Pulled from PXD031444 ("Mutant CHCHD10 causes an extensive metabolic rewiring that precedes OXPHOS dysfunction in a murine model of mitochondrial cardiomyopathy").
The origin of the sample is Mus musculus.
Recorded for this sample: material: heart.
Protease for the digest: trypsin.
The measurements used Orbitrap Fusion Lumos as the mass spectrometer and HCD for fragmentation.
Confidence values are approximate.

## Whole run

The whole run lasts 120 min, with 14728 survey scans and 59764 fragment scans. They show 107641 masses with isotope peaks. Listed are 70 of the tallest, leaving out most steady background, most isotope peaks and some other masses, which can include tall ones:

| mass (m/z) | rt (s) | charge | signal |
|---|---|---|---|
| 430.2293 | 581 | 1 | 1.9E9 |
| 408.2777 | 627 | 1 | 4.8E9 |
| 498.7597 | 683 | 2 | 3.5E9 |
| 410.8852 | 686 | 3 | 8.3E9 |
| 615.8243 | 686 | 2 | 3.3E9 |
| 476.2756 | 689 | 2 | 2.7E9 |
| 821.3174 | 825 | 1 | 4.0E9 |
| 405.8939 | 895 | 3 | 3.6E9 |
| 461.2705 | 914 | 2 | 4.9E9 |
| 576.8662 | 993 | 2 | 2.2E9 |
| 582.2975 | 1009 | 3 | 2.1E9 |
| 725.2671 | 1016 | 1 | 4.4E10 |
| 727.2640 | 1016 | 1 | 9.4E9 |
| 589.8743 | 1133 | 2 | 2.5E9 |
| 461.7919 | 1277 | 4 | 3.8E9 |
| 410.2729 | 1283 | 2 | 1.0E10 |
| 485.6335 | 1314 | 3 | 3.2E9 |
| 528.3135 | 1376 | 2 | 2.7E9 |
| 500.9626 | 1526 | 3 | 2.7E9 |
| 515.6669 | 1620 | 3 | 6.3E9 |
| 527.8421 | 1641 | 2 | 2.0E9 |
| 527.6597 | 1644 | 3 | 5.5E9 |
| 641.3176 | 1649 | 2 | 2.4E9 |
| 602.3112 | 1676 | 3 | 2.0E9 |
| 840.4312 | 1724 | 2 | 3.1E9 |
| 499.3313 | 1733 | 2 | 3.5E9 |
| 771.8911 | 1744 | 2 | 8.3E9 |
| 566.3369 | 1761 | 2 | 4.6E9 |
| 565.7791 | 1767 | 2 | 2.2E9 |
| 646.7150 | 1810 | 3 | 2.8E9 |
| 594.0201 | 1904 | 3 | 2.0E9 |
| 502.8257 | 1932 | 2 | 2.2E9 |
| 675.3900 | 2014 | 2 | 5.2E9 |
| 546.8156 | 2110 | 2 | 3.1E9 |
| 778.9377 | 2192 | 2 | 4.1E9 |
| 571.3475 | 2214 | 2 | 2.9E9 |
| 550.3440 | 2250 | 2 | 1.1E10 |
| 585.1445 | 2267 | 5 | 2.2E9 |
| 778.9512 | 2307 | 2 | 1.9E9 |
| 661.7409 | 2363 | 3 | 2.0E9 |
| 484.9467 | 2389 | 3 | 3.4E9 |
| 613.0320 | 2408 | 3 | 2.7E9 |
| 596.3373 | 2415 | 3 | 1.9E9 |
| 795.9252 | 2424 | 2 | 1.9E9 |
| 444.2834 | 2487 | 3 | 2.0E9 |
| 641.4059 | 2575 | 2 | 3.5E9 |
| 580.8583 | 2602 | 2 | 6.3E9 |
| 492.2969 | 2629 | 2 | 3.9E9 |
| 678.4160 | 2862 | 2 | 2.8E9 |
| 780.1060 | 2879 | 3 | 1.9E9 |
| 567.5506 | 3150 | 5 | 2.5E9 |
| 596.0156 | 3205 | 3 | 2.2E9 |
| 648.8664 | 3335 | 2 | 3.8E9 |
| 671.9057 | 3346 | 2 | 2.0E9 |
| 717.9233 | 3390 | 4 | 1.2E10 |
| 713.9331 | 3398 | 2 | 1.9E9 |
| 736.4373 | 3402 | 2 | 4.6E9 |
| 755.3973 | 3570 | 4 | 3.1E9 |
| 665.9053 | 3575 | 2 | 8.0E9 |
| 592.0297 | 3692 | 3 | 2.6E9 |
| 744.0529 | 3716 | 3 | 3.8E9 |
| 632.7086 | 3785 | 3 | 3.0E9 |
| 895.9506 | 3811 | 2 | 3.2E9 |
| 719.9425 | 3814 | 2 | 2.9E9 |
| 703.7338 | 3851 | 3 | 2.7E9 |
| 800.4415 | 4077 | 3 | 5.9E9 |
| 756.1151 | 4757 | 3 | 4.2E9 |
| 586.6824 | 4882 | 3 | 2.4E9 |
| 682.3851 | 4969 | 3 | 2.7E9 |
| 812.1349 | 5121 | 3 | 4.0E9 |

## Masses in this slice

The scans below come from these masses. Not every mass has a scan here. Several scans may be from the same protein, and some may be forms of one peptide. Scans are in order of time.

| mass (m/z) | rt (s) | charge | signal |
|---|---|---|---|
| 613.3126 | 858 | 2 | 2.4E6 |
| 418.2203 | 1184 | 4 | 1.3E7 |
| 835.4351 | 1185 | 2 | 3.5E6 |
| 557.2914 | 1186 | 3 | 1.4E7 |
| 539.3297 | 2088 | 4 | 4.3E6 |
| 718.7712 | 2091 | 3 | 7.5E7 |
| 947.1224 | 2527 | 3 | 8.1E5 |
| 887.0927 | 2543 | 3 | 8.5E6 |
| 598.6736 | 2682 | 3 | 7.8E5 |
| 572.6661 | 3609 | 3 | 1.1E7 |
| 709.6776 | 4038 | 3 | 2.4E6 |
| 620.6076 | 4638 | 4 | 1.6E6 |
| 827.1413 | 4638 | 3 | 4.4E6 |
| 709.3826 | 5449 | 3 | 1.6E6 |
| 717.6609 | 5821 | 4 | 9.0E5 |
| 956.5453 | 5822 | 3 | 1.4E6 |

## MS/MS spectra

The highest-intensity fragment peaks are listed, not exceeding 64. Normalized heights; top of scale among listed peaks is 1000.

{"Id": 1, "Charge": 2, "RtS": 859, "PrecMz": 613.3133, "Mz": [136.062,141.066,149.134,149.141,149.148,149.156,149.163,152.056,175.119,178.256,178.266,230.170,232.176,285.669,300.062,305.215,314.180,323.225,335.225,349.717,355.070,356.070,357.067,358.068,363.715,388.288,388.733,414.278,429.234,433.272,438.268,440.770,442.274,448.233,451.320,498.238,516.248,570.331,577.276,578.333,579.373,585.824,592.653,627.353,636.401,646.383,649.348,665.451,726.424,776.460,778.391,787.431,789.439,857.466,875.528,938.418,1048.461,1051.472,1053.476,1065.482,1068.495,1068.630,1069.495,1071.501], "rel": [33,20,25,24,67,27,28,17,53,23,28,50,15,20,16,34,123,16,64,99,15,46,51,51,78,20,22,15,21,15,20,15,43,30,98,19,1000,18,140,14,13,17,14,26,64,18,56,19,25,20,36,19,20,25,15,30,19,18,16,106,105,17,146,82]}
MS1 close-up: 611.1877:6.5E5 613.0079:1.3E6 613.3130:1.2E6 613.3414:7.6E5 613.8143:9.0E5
Annotated peaks:
- y(1)+, 175.12
- whole tag, 305.22
- b(1)+, 433.27
- y(3)+, 448.23
- y(4)+, 577.28
- b(3)+, 649.35
- b(4)+, 778.39
- b(5)+, 938.42
First choice: (tmtpro)-QTDEC(cam)IR
How sure: 0.90

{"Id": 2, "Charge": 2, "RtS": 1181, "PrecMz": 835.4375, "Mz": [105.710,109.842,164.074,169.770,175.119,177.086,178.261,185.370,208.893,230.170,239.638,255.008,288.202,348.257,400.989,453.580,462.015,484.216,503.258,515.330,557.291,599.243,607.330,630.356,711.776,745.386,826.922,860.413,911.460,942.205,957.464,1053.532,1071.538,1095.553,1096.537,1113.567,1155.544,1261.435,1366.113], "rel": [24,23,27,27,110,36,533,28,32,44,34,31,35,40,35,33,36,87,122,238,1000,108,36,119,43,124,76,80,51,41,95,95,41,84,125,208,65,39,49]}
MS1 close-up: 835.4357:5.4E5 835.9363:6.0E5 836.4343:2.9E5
Annotated peaks:
- y(1)+, 175.12
- y(2)+, 288.20
- int. DPRD, 484.22
- y(4)+, 515.33
- int. PRDDD, 599.24
- y(5)+, 630.36
- y(6)+, 745.39
- p-NH3++, 826.92
- y(7)+, 860.41
- y(9)-H2O+, 1095.55
- y(9)-NH3+, 1096.54
- y(9)+, 1113.57
- b(7)+, 1155.54
First choice: (tmtpro)-HDPRDDDLNLR
How sure: 0.99

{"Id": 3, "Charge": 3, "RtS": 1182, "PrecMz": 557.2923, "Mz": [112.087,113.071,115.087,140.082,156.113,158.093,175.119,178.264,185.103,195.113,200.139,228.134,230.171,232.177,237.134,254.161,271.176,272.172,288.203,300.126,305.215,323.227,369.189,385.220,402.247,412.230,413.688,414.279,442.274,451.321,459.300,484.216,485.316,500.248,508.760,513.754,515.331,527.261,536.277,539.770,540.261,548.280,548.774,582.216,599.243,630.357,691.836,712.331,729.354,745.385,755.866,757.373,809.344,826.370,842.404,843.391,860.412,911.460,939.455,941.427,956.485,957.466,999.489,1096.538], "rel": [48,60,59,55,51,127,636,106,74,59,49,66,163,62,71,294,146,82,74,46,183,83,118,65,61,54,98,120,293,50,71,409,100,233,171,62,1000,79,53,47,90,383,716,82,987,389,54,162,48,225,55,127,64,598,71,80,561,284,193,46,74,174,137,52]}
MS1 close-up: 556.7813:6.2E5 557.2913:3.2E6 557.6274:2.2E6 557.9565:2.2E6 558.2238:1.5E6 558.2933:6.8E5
Same neutral mass as scan 2, in a different charge state and at about the same time. Recurring here: scan 2's y(1)+, y(2)+, y(4)+, y(5)+, y(6)+ and y(7)+.
Annotated peaks:
- Imm-R-NH3, 112.09
- y(1)-NH3+, 158.09
- y(1)+, 175.12
- int. LN-CO, 200.14
- int. LN, 228.13
- int. PR, 254.16
- y(2)-NH3+, 271.18
- y(2)+, 288.20
- whole tag, 305.22
- int. DPR, 369.19
- y(3)-NH3+, 385.22
- y(3)+, 402.25
- a(1)+, 414.28
- b(1)+, 442.27
- int. DPRD, 484.22
- y(8)-NH3++, 500.25
- y(8)++, 508.76
- y(4)+, 515.33
- y(9)-H2O++, 548.28
- y(9)-NH3++, 548.77
- int. PRDDD, 599.24
- y(5)+, 630.36
- b(9)++, 691.84
- int. PRDDDL, 712.33
- y(6)+, 745.39
- y(7)-H2O+, 842.40
- y(7)-NH3+, 843.39
- y(7)+, 860.41
- y(8)-NH3+, 999.49
- y(9)-NH3+, 1096.54
First choice: (tmtpro)-HDPRDDDLNLR
How sure: 0.99

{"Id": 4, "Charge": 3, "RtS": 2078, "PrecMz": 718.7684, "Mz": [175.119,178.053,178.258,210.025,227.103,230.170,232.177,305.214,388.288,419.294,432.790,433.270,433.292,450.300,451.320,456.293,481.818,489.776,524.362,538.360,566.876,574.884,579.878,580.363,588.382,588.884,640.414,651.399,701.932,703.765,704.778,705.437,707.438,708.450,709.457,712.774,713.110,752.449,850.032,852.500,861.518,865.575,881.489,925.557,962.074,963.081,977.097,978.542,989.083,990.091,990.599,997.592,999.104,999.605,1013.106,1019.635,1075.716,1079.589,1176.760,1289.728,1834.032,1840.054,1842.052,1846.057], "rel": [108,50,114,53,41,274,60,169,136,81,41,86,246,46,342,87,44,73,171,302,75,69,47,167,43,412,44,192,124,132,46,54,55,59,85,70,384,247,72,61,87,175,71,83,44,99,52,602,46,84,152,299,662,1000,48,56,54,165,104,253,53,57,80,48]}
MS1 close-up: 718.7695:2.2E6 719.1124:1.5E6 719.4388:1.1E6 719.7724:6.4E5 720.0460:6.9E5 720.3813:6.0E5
Annotated peaks:
- int. PE, 227.10
- whole tag, 305.21
- b(1)+, 433.27
- b(2)++, 433.29
- y(1)+, 451.32
- b(3)++, 481.82
- y(6)++, 489.78
- b(4)++, 538.36
- b(5)-H2O++, 579.88
- y(2)+, 580.36
- b(5)++, 588.88
- y(3)+, 651.40
- b(7)++, 701.93
- y(4)+, 752.45
- b(10)++, 852.50
- y(10)++, 861.52
- b(2)+, 865.58
- y(5)+, 881.49
- y(6)+, 978.54
- b(4)+, 1075.72
- y(7)+, 1079.59
- b(5)+, 1176.76
- y(9)+, 1289.73
First choice: (tmtpro)-QK(tmtpro)PITPETAEK(tmtpro)
How sure: 0.99

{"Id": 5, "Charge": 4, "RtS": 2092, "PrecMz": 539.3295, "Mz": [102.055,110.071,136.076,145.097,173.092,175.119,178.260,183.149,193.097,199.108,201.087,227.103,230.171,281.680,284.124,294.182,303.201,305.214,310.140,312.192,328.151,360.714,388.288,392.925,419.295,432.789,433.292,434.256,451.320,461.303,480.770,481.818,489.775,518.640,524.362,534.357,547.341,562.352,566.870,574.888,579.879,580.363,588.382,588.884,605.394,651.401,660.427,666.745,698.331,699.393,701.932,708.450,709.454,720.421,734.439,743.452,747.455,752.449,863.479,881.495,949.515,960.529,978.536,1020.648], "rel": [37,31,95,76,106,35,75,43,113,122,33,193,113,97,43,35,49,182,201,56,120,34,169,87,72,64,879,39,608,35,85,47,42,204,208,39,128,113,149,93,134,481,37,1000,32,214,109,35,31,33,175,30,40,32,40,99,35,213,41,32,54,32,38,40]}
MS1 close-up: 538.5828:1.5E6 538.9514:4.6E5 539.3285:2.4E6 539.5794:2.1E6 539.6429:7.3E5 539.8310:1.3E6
Same neutral mass as scan 4, at another charge and at about the same time. The peaks in common include that scan's b(7)++, y(1)+, y(2)+, y(3)+, y(4)+, y(5)+, y(6)+ and y(6)++.
Annotated peaks:
- Imm-E, 102.06
- int. TA-CO, 145.10
- int. TA, 173.09
- int. TP, 199.11
- int. AE, 201.09
- int. PE, 227.10
- y(2)-H2O++, 281.68
- int. PIT-H2O, 294.18
- whole tag, 305.21
- int. TPE-H2O, 310.14
- int. PIT, 312.19
- int. TPE, 328.15
- b(2)++, 433.29
- y(1)+, 451.32
- y(6)-H2O++, 480.77
- b(3)++, 481.82
- y(6)++, 489.78
- y(2)-H2O+, 562.35
- b(5)-H2O++, 579.88
- y(2)+, 580.36
- b(5)++, 588.88
- y(3)+, 651.40
- b(7)++, 701.93
- y(4)-H2O+, 734.44
- b(8)-H2O++, 743.45
- y(4)+, 752.45
- y(5)-H2O+, 863.48
- y(5)+, 881.50
- y(6)-H2O+, 960.53
- y(6)+, 978.54
First choice: (tmtpro)-QK(tmtpro)PITPETAEK(tmtpro)
How sure: 0.99

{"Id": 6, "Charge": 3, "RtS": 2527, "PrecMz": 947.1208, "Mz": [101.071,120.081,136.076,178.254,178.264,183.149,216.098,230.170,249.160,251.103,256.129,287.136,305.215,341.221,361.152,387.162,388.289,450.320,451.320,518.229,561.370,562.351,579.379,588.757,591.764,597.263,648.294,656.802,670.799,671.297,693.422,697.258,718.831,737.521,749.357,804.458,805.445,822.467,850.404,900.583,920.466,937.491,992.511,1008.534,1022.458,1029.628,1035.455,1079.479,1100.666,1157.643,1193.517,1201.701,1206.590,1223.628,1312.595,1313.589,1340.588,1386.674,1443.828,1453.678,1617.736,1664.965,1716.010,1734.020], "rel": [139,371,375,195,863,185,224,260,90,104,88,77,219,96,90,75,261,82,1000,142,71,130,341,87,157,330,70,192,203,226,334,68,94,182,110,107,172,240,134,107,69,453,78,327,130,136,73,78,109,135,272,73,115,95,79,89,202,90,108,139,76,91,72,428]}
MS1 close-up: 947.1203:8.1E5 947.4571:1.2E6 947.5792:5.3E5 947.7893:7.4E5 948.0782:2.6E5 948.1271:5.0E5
Annotated peaks:
- Imm-Q, 101.07
- Imm-F, 120.08
- Imm-Y, 136.08
- int. SQ, 216.10
- int. YS, 251.10
- b(3)+, 256.13
- int. SQA, 287.14
- whole tag, 305.22
- y(1)+, 451.32
- y(2)-H2O+, 561.37
- y(2)-NH3+, 562.35
- y(2)+, 579.38
- b(12)-NH3++, 588.76
- b(12)++, 597.26
- b(13)++, 670.80
- b(13)++ iso1, 671.30
- y(3)+, 693.42
- b(14)-NH3++, 718.83
- b(7)+, 749.36
- y(4)-H2O+, 804.46
- y(4)-NH3+, 805.45
- y(4)+, 822.47
- b(8)+, 850.40
- y(5)-NH3+, 920.47
- y(5)+, 937.49
- y(6)+, 1008.53
- b(10)+, 1022.46
- b(11)+, 1079.48
- b(12)+, 1193.52
- y(8)-NH3+, 1206.59
- y(8)+, 1223.63
- a(13)+, 1312.60
- a(13)+ iso1, 1313.59
- b(13)+, 1340.59
- y(9)+, 1386.67
- b(14)+, 1453.68
First choice: TGPIQDHTGDGNFIYSQADENQK(tmtpro)
How sure: 0.99

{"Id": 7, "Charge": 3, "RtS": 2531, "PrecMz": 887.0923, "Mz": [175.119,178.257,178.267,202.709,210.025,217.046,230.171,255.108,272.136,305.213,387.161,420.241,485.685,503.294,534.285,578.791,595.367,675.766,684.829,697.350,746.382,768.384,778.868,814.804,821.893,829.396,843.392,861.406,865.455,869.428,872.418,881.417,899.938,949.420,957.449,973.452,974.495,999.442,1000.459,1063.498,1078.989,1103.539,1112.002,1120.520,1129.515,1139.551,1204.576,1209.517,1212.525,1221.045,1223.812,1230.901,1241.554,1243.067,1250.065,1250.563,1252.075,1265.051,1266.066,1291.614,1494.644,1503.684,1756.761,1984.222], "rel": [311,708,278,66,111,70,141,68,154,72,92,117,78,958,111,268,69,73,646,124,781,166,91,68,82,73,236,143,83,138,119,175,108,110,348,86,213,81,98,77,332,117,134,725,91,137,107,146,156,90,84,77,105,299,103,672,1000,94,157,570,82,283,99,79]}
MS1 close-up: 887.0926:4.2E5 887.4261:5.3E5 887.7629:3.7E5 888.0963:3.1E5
Annotated peaks:
- y(1)+, 175.12
- y(2)-NH3+, 272.14
- whole tag, 305.21
- b(1)+, 420.24
- y(4)+, 503.29
- b(2)+, 534.29
- b(7)++, 578.79
- b(9)++, 684.83
- b(3)+, 697.35
- y(6)+, 746.38
- b(4)+, 768.38
- b(11)++, 778.87
- y(14)-NH3++, 821.89
- b(12)++, 843.39
- y(7)+, 861.41
- b(5)+, 869.43
- p-NH3+++, 881.42
- b(13)++, 899.94
- b(14)++, 957.45
- y(17)-NH3++, 973.45
- y(8)+, 974.50
- b(6)+, 1000.46
- y(18)++, 1063.50
- b(16)++, 1078.99
- y(9)+, 1103.54
- y(19)-NH3++, 1112.00
- y(19)++, 1120.52
- b(17)++, 1129.52
- b(7)-NH3+, 1139.55
- y(10)+, 1204.58
- b(19)++, 1243.07
- y(11)+, 1291.61
- y(13)+, 1503.68
First choice: (tmtpro)-N(deam)NYATMRPDSTEIDQDTINR
How sure: 0.98

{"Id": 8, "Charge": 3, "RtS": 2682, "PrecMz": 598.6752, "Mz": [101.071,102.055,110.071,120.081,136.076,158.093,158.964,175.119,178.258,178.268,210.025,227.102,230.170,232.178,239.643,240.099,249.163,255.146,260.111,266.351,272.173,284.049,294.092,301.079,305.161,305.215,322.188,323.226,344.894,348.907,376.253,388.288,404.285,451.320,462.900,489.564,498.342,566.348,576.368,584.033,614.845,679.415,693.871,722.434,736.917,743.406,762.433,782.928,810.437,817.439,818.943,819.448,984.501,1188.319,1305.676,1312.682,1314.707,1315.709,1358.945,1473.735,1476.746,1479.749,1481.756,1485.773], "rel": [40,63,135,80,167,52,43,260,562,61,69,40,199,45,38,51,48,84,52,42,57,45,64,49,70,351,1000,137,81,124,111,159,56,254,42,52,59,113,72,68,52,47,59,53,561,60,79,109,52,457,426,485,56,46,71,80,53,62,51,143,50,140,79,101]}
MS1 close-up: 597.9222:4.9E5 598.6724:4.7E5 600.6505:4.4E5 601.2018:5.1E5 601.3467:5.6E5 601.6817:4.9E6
Annotated peaks:
- Imm-E, 102.06
- Imm-F, 120.08
- Imm-Y, 136.08
- y(1)-NH3+, 158.09
- y(1)+, 175.12
- y(2)-NH3+, 305.16
- whole tag, 305.22
- y(2)+, 322.19
- b(1)+, 376.25
- b(3)+, 576.37
- b(8)++, 736.92
- b(5)+, 762.43
- y(8)+, 1305.68
First choice: (tmtpro)-AISEGYK(tmtpro)DFR
How sure: 0.99

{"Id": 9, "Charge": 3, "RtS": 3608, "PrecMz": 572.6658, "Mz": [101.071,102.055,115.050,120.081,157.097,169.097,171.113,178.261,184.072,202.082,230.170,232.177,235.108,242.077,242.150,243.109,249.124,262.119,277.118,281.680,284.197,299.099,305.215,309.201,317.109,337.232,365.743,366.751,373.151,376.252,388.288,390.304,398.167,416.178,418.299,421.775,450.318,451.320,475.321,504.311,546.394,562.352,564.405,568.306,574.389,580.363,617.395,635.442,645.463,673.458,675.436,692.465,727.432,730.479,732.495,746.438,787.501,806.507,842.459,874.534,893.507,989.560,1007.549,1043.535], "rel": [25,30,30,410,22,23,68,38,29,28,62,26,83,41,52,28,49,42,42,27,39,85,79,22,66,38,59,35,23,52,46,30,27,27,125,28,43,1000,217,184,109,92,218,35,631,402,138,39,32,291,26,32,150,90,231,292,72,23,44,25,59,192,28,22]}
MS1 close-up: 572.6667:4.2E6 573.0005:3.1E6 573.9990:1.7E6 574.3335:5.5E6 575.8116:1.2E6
Annotated peaks:
- Imm-E, 102.06
- int. GG, 115.05
- Imm-F, 120.08
- int. GV, 157.10
- int. GGS-H2O, 184.07
- int. GGS, 202.08
- int. FE-CO, 249.12
- int. FE, 277.12
- y(2)-H2O++, 281.68
- whole tag, 305.22
- int. GGSD, 317.11
- a(1)+, 390.30
- b(1)+, 418.30
- y(1)+, 451.32
- b(2)+, 475.32
- a(3)+, 546.39
- y(2)-H2O+, 562.35
- b(3)+, 574.39
- y(2)+, 580.36
- a(4)+, 645.46
- b(4)+, 673.46
- y(3)+, 727.43
- b(5)+, 730.48
- b(6)+, 787.50
- y(4)+, 842.46
- b(7)+, 874.53
- b(8)+, 989.56
- y(7)+, 1043.54
First choice: (tmtpro)-IGVVGGSDFEK(tmtpro)
How sure: 0.99

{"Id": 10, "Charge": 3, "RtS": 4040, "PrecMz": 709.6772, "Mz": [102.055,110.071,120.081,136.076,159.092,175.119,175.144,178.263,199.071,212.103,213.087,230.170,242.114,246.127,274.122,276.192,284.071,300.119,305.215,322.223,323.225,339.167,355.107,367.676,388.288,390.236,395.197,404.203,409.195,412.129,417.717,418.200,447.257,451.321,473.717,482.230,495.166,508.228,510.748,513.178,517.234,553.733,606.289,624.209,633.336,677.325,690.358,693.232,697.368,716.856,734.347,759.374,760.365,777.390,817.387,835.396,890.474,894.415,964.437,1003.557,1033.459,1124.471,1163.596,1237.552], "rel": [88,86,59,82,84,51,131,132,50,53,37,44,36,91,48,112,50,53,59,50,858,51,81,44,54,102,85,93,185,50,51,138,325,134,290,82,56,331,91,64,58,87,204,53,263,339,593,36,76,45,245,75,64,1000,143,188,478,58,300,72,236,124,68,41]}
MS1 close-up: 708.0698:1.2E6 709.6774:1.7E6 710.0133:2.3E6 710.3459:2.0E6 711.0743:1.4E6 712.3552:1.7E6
Annotated peaks:
- Imm-H, 110.07
- Imm-F, 120.08
- y(1)+, 175.12
- whole tag, 305.22
- b(5)++, 417.72
- b(7)++, 510.75
- b(4)+, 697.37
- y(7)+, 894.42
First choice: (tmtpro)-FGGMHADVNPFQTMDR
How sure: 0.90

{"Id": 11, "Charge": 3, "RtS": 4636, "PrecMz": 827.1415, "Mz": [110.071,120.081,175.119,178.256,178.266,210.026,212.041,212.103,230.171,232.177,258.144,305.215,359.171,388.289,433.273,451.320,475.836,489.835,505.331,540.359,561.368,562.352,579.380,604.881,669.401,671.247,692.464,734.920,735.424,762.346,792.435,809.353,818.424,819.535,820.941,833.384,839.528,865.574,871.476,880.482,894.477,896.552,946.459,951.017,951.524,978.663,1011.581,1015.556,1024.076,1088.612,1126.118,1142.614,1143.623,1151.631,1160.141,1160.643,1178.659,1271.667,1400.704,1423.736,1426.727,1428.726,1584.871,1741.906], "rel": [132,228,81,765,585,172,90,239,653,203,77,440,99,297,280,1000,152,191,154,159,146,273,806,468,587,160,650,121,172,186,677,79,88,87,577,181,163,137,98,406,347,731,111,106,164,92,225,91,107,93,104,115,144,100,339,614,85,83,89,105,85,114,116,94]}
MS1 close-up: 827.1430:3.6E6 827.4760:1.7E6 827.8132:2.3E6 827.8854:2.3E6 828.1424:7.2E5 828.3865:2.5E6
Annotated peaks:
- Imm-F, 120.08
- whole tag, 305.22
- b(1)+, 433.27
- y(1)+, 451.32
- b(3)++, 489.84
- b(4)++, 540.36
- y(2)-H2O+, 561.37
- y(2)-NH3+, 562.35
- y(2)+, 579.38
- b(5)++, 604.88
- b(6)++, 669.40
- y(3)+, 692.46
- b(7)++, 734.92
- b(7)++ iso1, 735.42
- b(8)++, 792.44
- b(9)++, 820.94
- y(4)+, 839.53
- b(2)+, 865.57
- b(10)++, 894.48
- y(5)+, 896.55
- b(11)++, 951.02
- b(11)++ iso1, 951.52
- b(3)+, 978.66
- y(6)+, 1011.58
- y(12)-NH3++, 1015.56
- y(12)++, 1024.08
- y(7)+, 1142.61
- y(7)+ iso1, 1143.62
- y(8)+, 1271.67
- y(9)+, 1400.70
First choice: (tmtpro)-QK(tmtpro)ITEEMDGFLQK(tmtpro)
How sure: 0.99

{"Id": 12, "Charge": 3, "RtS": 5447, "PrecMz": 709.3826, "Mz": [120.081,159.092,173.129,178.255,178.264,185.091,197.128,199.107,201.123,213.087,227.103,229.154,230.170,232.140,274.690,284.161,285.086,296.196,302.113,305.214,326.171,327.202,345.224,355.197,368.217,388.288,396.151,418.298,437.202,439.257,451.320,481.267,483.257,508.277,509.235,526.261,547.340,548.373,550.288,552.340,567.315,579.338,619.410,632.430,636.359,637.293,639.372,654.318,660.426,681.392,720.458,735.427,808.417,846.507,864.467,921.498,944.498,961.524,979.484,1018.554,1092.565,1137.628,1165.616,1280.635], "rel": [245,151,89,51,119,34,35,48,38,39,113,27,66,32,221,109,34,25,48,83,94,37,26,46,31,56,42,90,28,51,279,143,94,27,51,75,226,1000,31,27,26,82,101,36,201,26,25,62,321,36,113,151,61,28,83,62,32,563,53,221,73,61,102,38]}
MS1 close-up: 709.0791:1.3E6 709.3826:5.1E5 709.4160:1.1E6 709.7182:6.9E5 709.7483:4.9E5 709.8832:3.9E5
Annotated peaks:
- Imm-F, 120.08
- Imm-W, 159.09
- int. PE-CO, 199.11
- int. PE, 227.10
- y(2)+, 232.14
- int. WD, 302.11
- whole tag, 305.21
- int. PEV, 326.17
- y(3)+, 345.22
- y(7)++, 368.22
- b(1)+, 418.30
- y(9)++, 481.27
- b(2)+, 547.34
- y(5)+, 579.34
- a(3)+, 632.43
- y(6)+, 636.36
- b(3)+, 660.43
- y(7)+, 735.43
- b(4)+, 846.51
- y(8)+, 864.47
- y(9)-NH3+, 944.50
- b(5)+, 961.52
- b(6)+, 1018.55
- a(7)+, 1137.63
- b(7)+, 1165.62
- y(12)+, 1280.64
First choice: (tmtpro)-LEIWDGFPEVGPHIGR
How sure: 0.99

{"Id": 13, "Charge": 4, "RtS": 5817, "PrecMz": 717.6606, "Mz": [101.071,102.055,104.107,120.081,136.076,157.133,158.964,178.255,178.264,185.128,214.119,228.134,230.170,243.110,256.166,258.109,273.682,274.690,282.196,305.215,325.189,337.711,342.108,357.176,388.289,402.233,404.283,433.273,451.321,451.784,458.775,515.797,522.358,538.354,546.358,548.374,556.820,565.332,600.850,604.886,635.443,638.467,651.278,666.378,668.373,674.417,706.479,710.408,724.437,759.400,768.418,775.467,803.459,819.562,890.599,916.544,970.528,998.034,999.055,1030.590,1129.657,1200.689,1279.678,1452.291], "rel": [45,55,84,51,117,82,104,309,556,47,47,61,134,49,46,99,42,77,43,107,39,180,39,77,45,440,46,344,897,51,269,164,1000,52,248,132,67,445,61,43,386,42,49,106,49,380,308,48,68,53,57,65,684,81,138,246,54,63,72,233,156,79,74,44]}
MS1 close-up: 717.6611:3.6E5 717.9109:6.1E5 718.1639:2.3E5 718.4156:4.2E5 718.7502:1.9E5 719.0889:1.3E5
Annotated peaks:
- Imm-Q, 101.07
- Imm-E, 102.06
- Imm-Y, 136.08
- int. AL-CO, 157.13
- int. AL, 185.13
- int. NV, 214.12
- int. LN, 228.13
- int. NGA, 243.11
- int. ALA, 256.17
- int. QE, 258.11
- whole tag, 305.22
- int. ELN, 357.18
- b(1)+, 433.27
- y(1)+, 451.32
- y(2)+, 522.36
- b(2)+, 546.36
- y(3)+, 635.44
- b(3)+, 674.42
- y(4)+, 706.48
- a(4)+, 775.47
- b(4)+, 803.46
- y(5)+, 819.56
- y(6)+, 890.60
- b(5)+, 916.54
- b(6)+, 1030.59
- b(7)+, 1129.66
- b(8)+, 1200.69
First choice: (tmtpro)-QLQELNVAYNGAGDTVALALAK(tmtpro)
How sure: 0.99

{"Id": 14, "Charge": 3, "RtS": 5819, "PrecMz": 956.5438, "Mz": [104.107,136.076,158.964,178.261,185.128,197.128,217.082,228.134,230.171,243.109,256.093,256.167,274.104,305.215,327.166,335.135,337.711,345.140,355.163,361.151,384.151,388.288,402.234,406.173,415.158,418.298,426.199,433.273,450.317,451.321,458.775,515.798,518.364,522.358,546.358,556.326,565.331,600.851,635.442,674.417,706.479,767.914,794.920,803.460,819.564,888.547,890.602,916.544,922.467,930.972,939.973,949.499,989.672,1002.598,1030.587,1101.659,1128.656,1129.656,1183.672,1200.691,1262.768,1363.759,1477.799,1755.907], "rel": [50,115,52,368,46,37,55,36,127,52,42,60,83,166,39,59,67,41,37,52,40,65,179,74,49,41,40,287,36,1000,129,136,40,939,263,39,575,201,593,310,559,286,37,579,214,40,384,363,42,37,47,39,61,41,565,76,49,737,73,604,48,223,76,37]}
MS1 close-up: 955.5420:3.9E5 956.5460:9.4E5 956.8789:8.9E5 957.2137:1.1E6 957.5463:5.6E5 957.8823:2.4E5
Same neutral mass as scan 13, at another charge and at about the same time. The peaks in common include scan 13's b(7)+, b(8)+, y(1)+, y(2)+, y(3)+, y(4)+, y(5)+ and y(6)+.
Annotated peaks:
- Imm-Y, 136.08
- int. AL, 185.13
- int. DT, 217.08
- int. LN, 228.13
- int. NGA, 243.11
- int. GDT-H2O, 256.09
- int. ALA, 256.17
- int. GDT, 274.10
- whole tag, 305.22
- int. YNG, 335.14
- int. AGDT, 345.14
- int. AYNG, 406.17
- b(1)+, 433.27
- y(1)+, 451.32
- a(2)+, 518.36
- y(2)+, 522.36
- b(2)+, 546.36
- y(3)+, 635.44
- b(3)+, 674.42
- y(4)+, 706.48
- b(4)+, 803.46
- y(5)+, 819.56
- a(5)+, 888.55
- y(6)+, 890.60
- b(5)+, 916.54
- y(7)+, 989.67
- a(6)+, 1002.60
- b(6)+, 1030.59
- a(7)+, 1101.66
- b(7)+, 1129.66
- b(8)-NH3+, 1183.67
- b(8)+, 1200.69
- y(10)+, 1262.77
- b(9)+, 1363.76
- b(10)+, 1477.80
First choice: (tmtpro)-QLQELNVAYNGAGDTVALALAK(tmtpro)
How sure: 0.99

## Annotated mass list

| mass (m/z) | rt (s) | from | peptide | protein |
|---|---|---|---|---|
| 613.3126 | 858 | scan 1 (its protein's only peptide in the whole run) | (tmtpro)-QTDEC(cam)IR | Arhgef6 (rests on one peptide) |
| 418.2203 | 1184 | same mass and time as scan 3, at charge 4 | (tmtpro)-HDPRDDDLNLR | Col6a2 |
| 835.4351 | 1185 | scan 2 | (tmtpro)-HDPRDDDLNLR | Col6a2 |
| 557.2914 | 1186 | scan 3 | (tmtpro)-HDPRDDDLNLR | Col6a2 |
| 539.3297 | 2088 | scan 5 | (tmtpro)-QK(tmtpro)PITPETAEK(tmtpro) | Cdc42 |
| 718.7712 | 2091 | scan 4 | (tmtpro)-QK(tmtpro)PITPETAEK(tmtpro) | Cdc42 |
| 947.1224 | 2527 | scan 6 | TGPIQDHTGDGNFIYSQADENQK(tmtpro) | Nrp1 |
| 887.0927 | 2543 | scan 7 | (tmtpro)-N(deam)NYATMRPDSTEIDQDTINR | Col6a2 |
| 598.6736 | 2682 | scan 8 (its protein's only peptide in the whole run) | (tmtpro)-AISEGYK(tmtpro)DFR | Cda (rests on one peptide) |
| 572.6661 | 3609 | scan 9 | (tmtpro)-IGVVGGSDFEK(tmtpro) | Pmm2 |
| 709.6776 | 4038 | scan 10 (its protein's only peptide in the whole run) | (tmtpro)-FGGMHADVNPFQTMDR | Mlf1 (rests on one peptide) |
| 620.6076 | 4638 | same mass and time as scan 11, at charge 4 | (tmtpro)-QK(tmtpro)ITEEMDGFLQK(tmtpro) | Pmm2 |
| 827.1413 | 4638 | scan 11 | (tmtpro)-QK(tmtpro)ITEEMDGFLQK(tmtpro) | Pmm2 |
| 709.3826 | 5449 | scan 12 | (tmtpro)-LEIWDGFPEVGPHIGR | Nrp1 |
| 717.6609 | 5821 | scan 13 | (tmtpro)-QLQELNVAYNGAGDTVALALAK(tmtpro) | Nlrx1 |
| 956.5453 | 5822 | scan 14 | (tmtpro)-QLQELNVAYNGAGDTVALALAK(tmtpro) | Nlrx1 |

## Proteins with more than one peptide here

- Scans 2, 3 and 7: 2 peptides of Collagen alpha-2(VI) chain (Col6a2, Q02788). These scans cover residues 229-248 and 750-760 of its 1034 residues.
- Scans 6 and 12: 2 peptides of Neuropilin-1 (Nrp1, P97333). These scans cover residues 211-226 and 680-702 of its 923 residues.
- Scans 9 and 11: 2 peptides of Phosphomannomutase 2 (Pmm2, Q9Z2M7). These scans cover residues 18-30 and 37-47 of its 242 residues.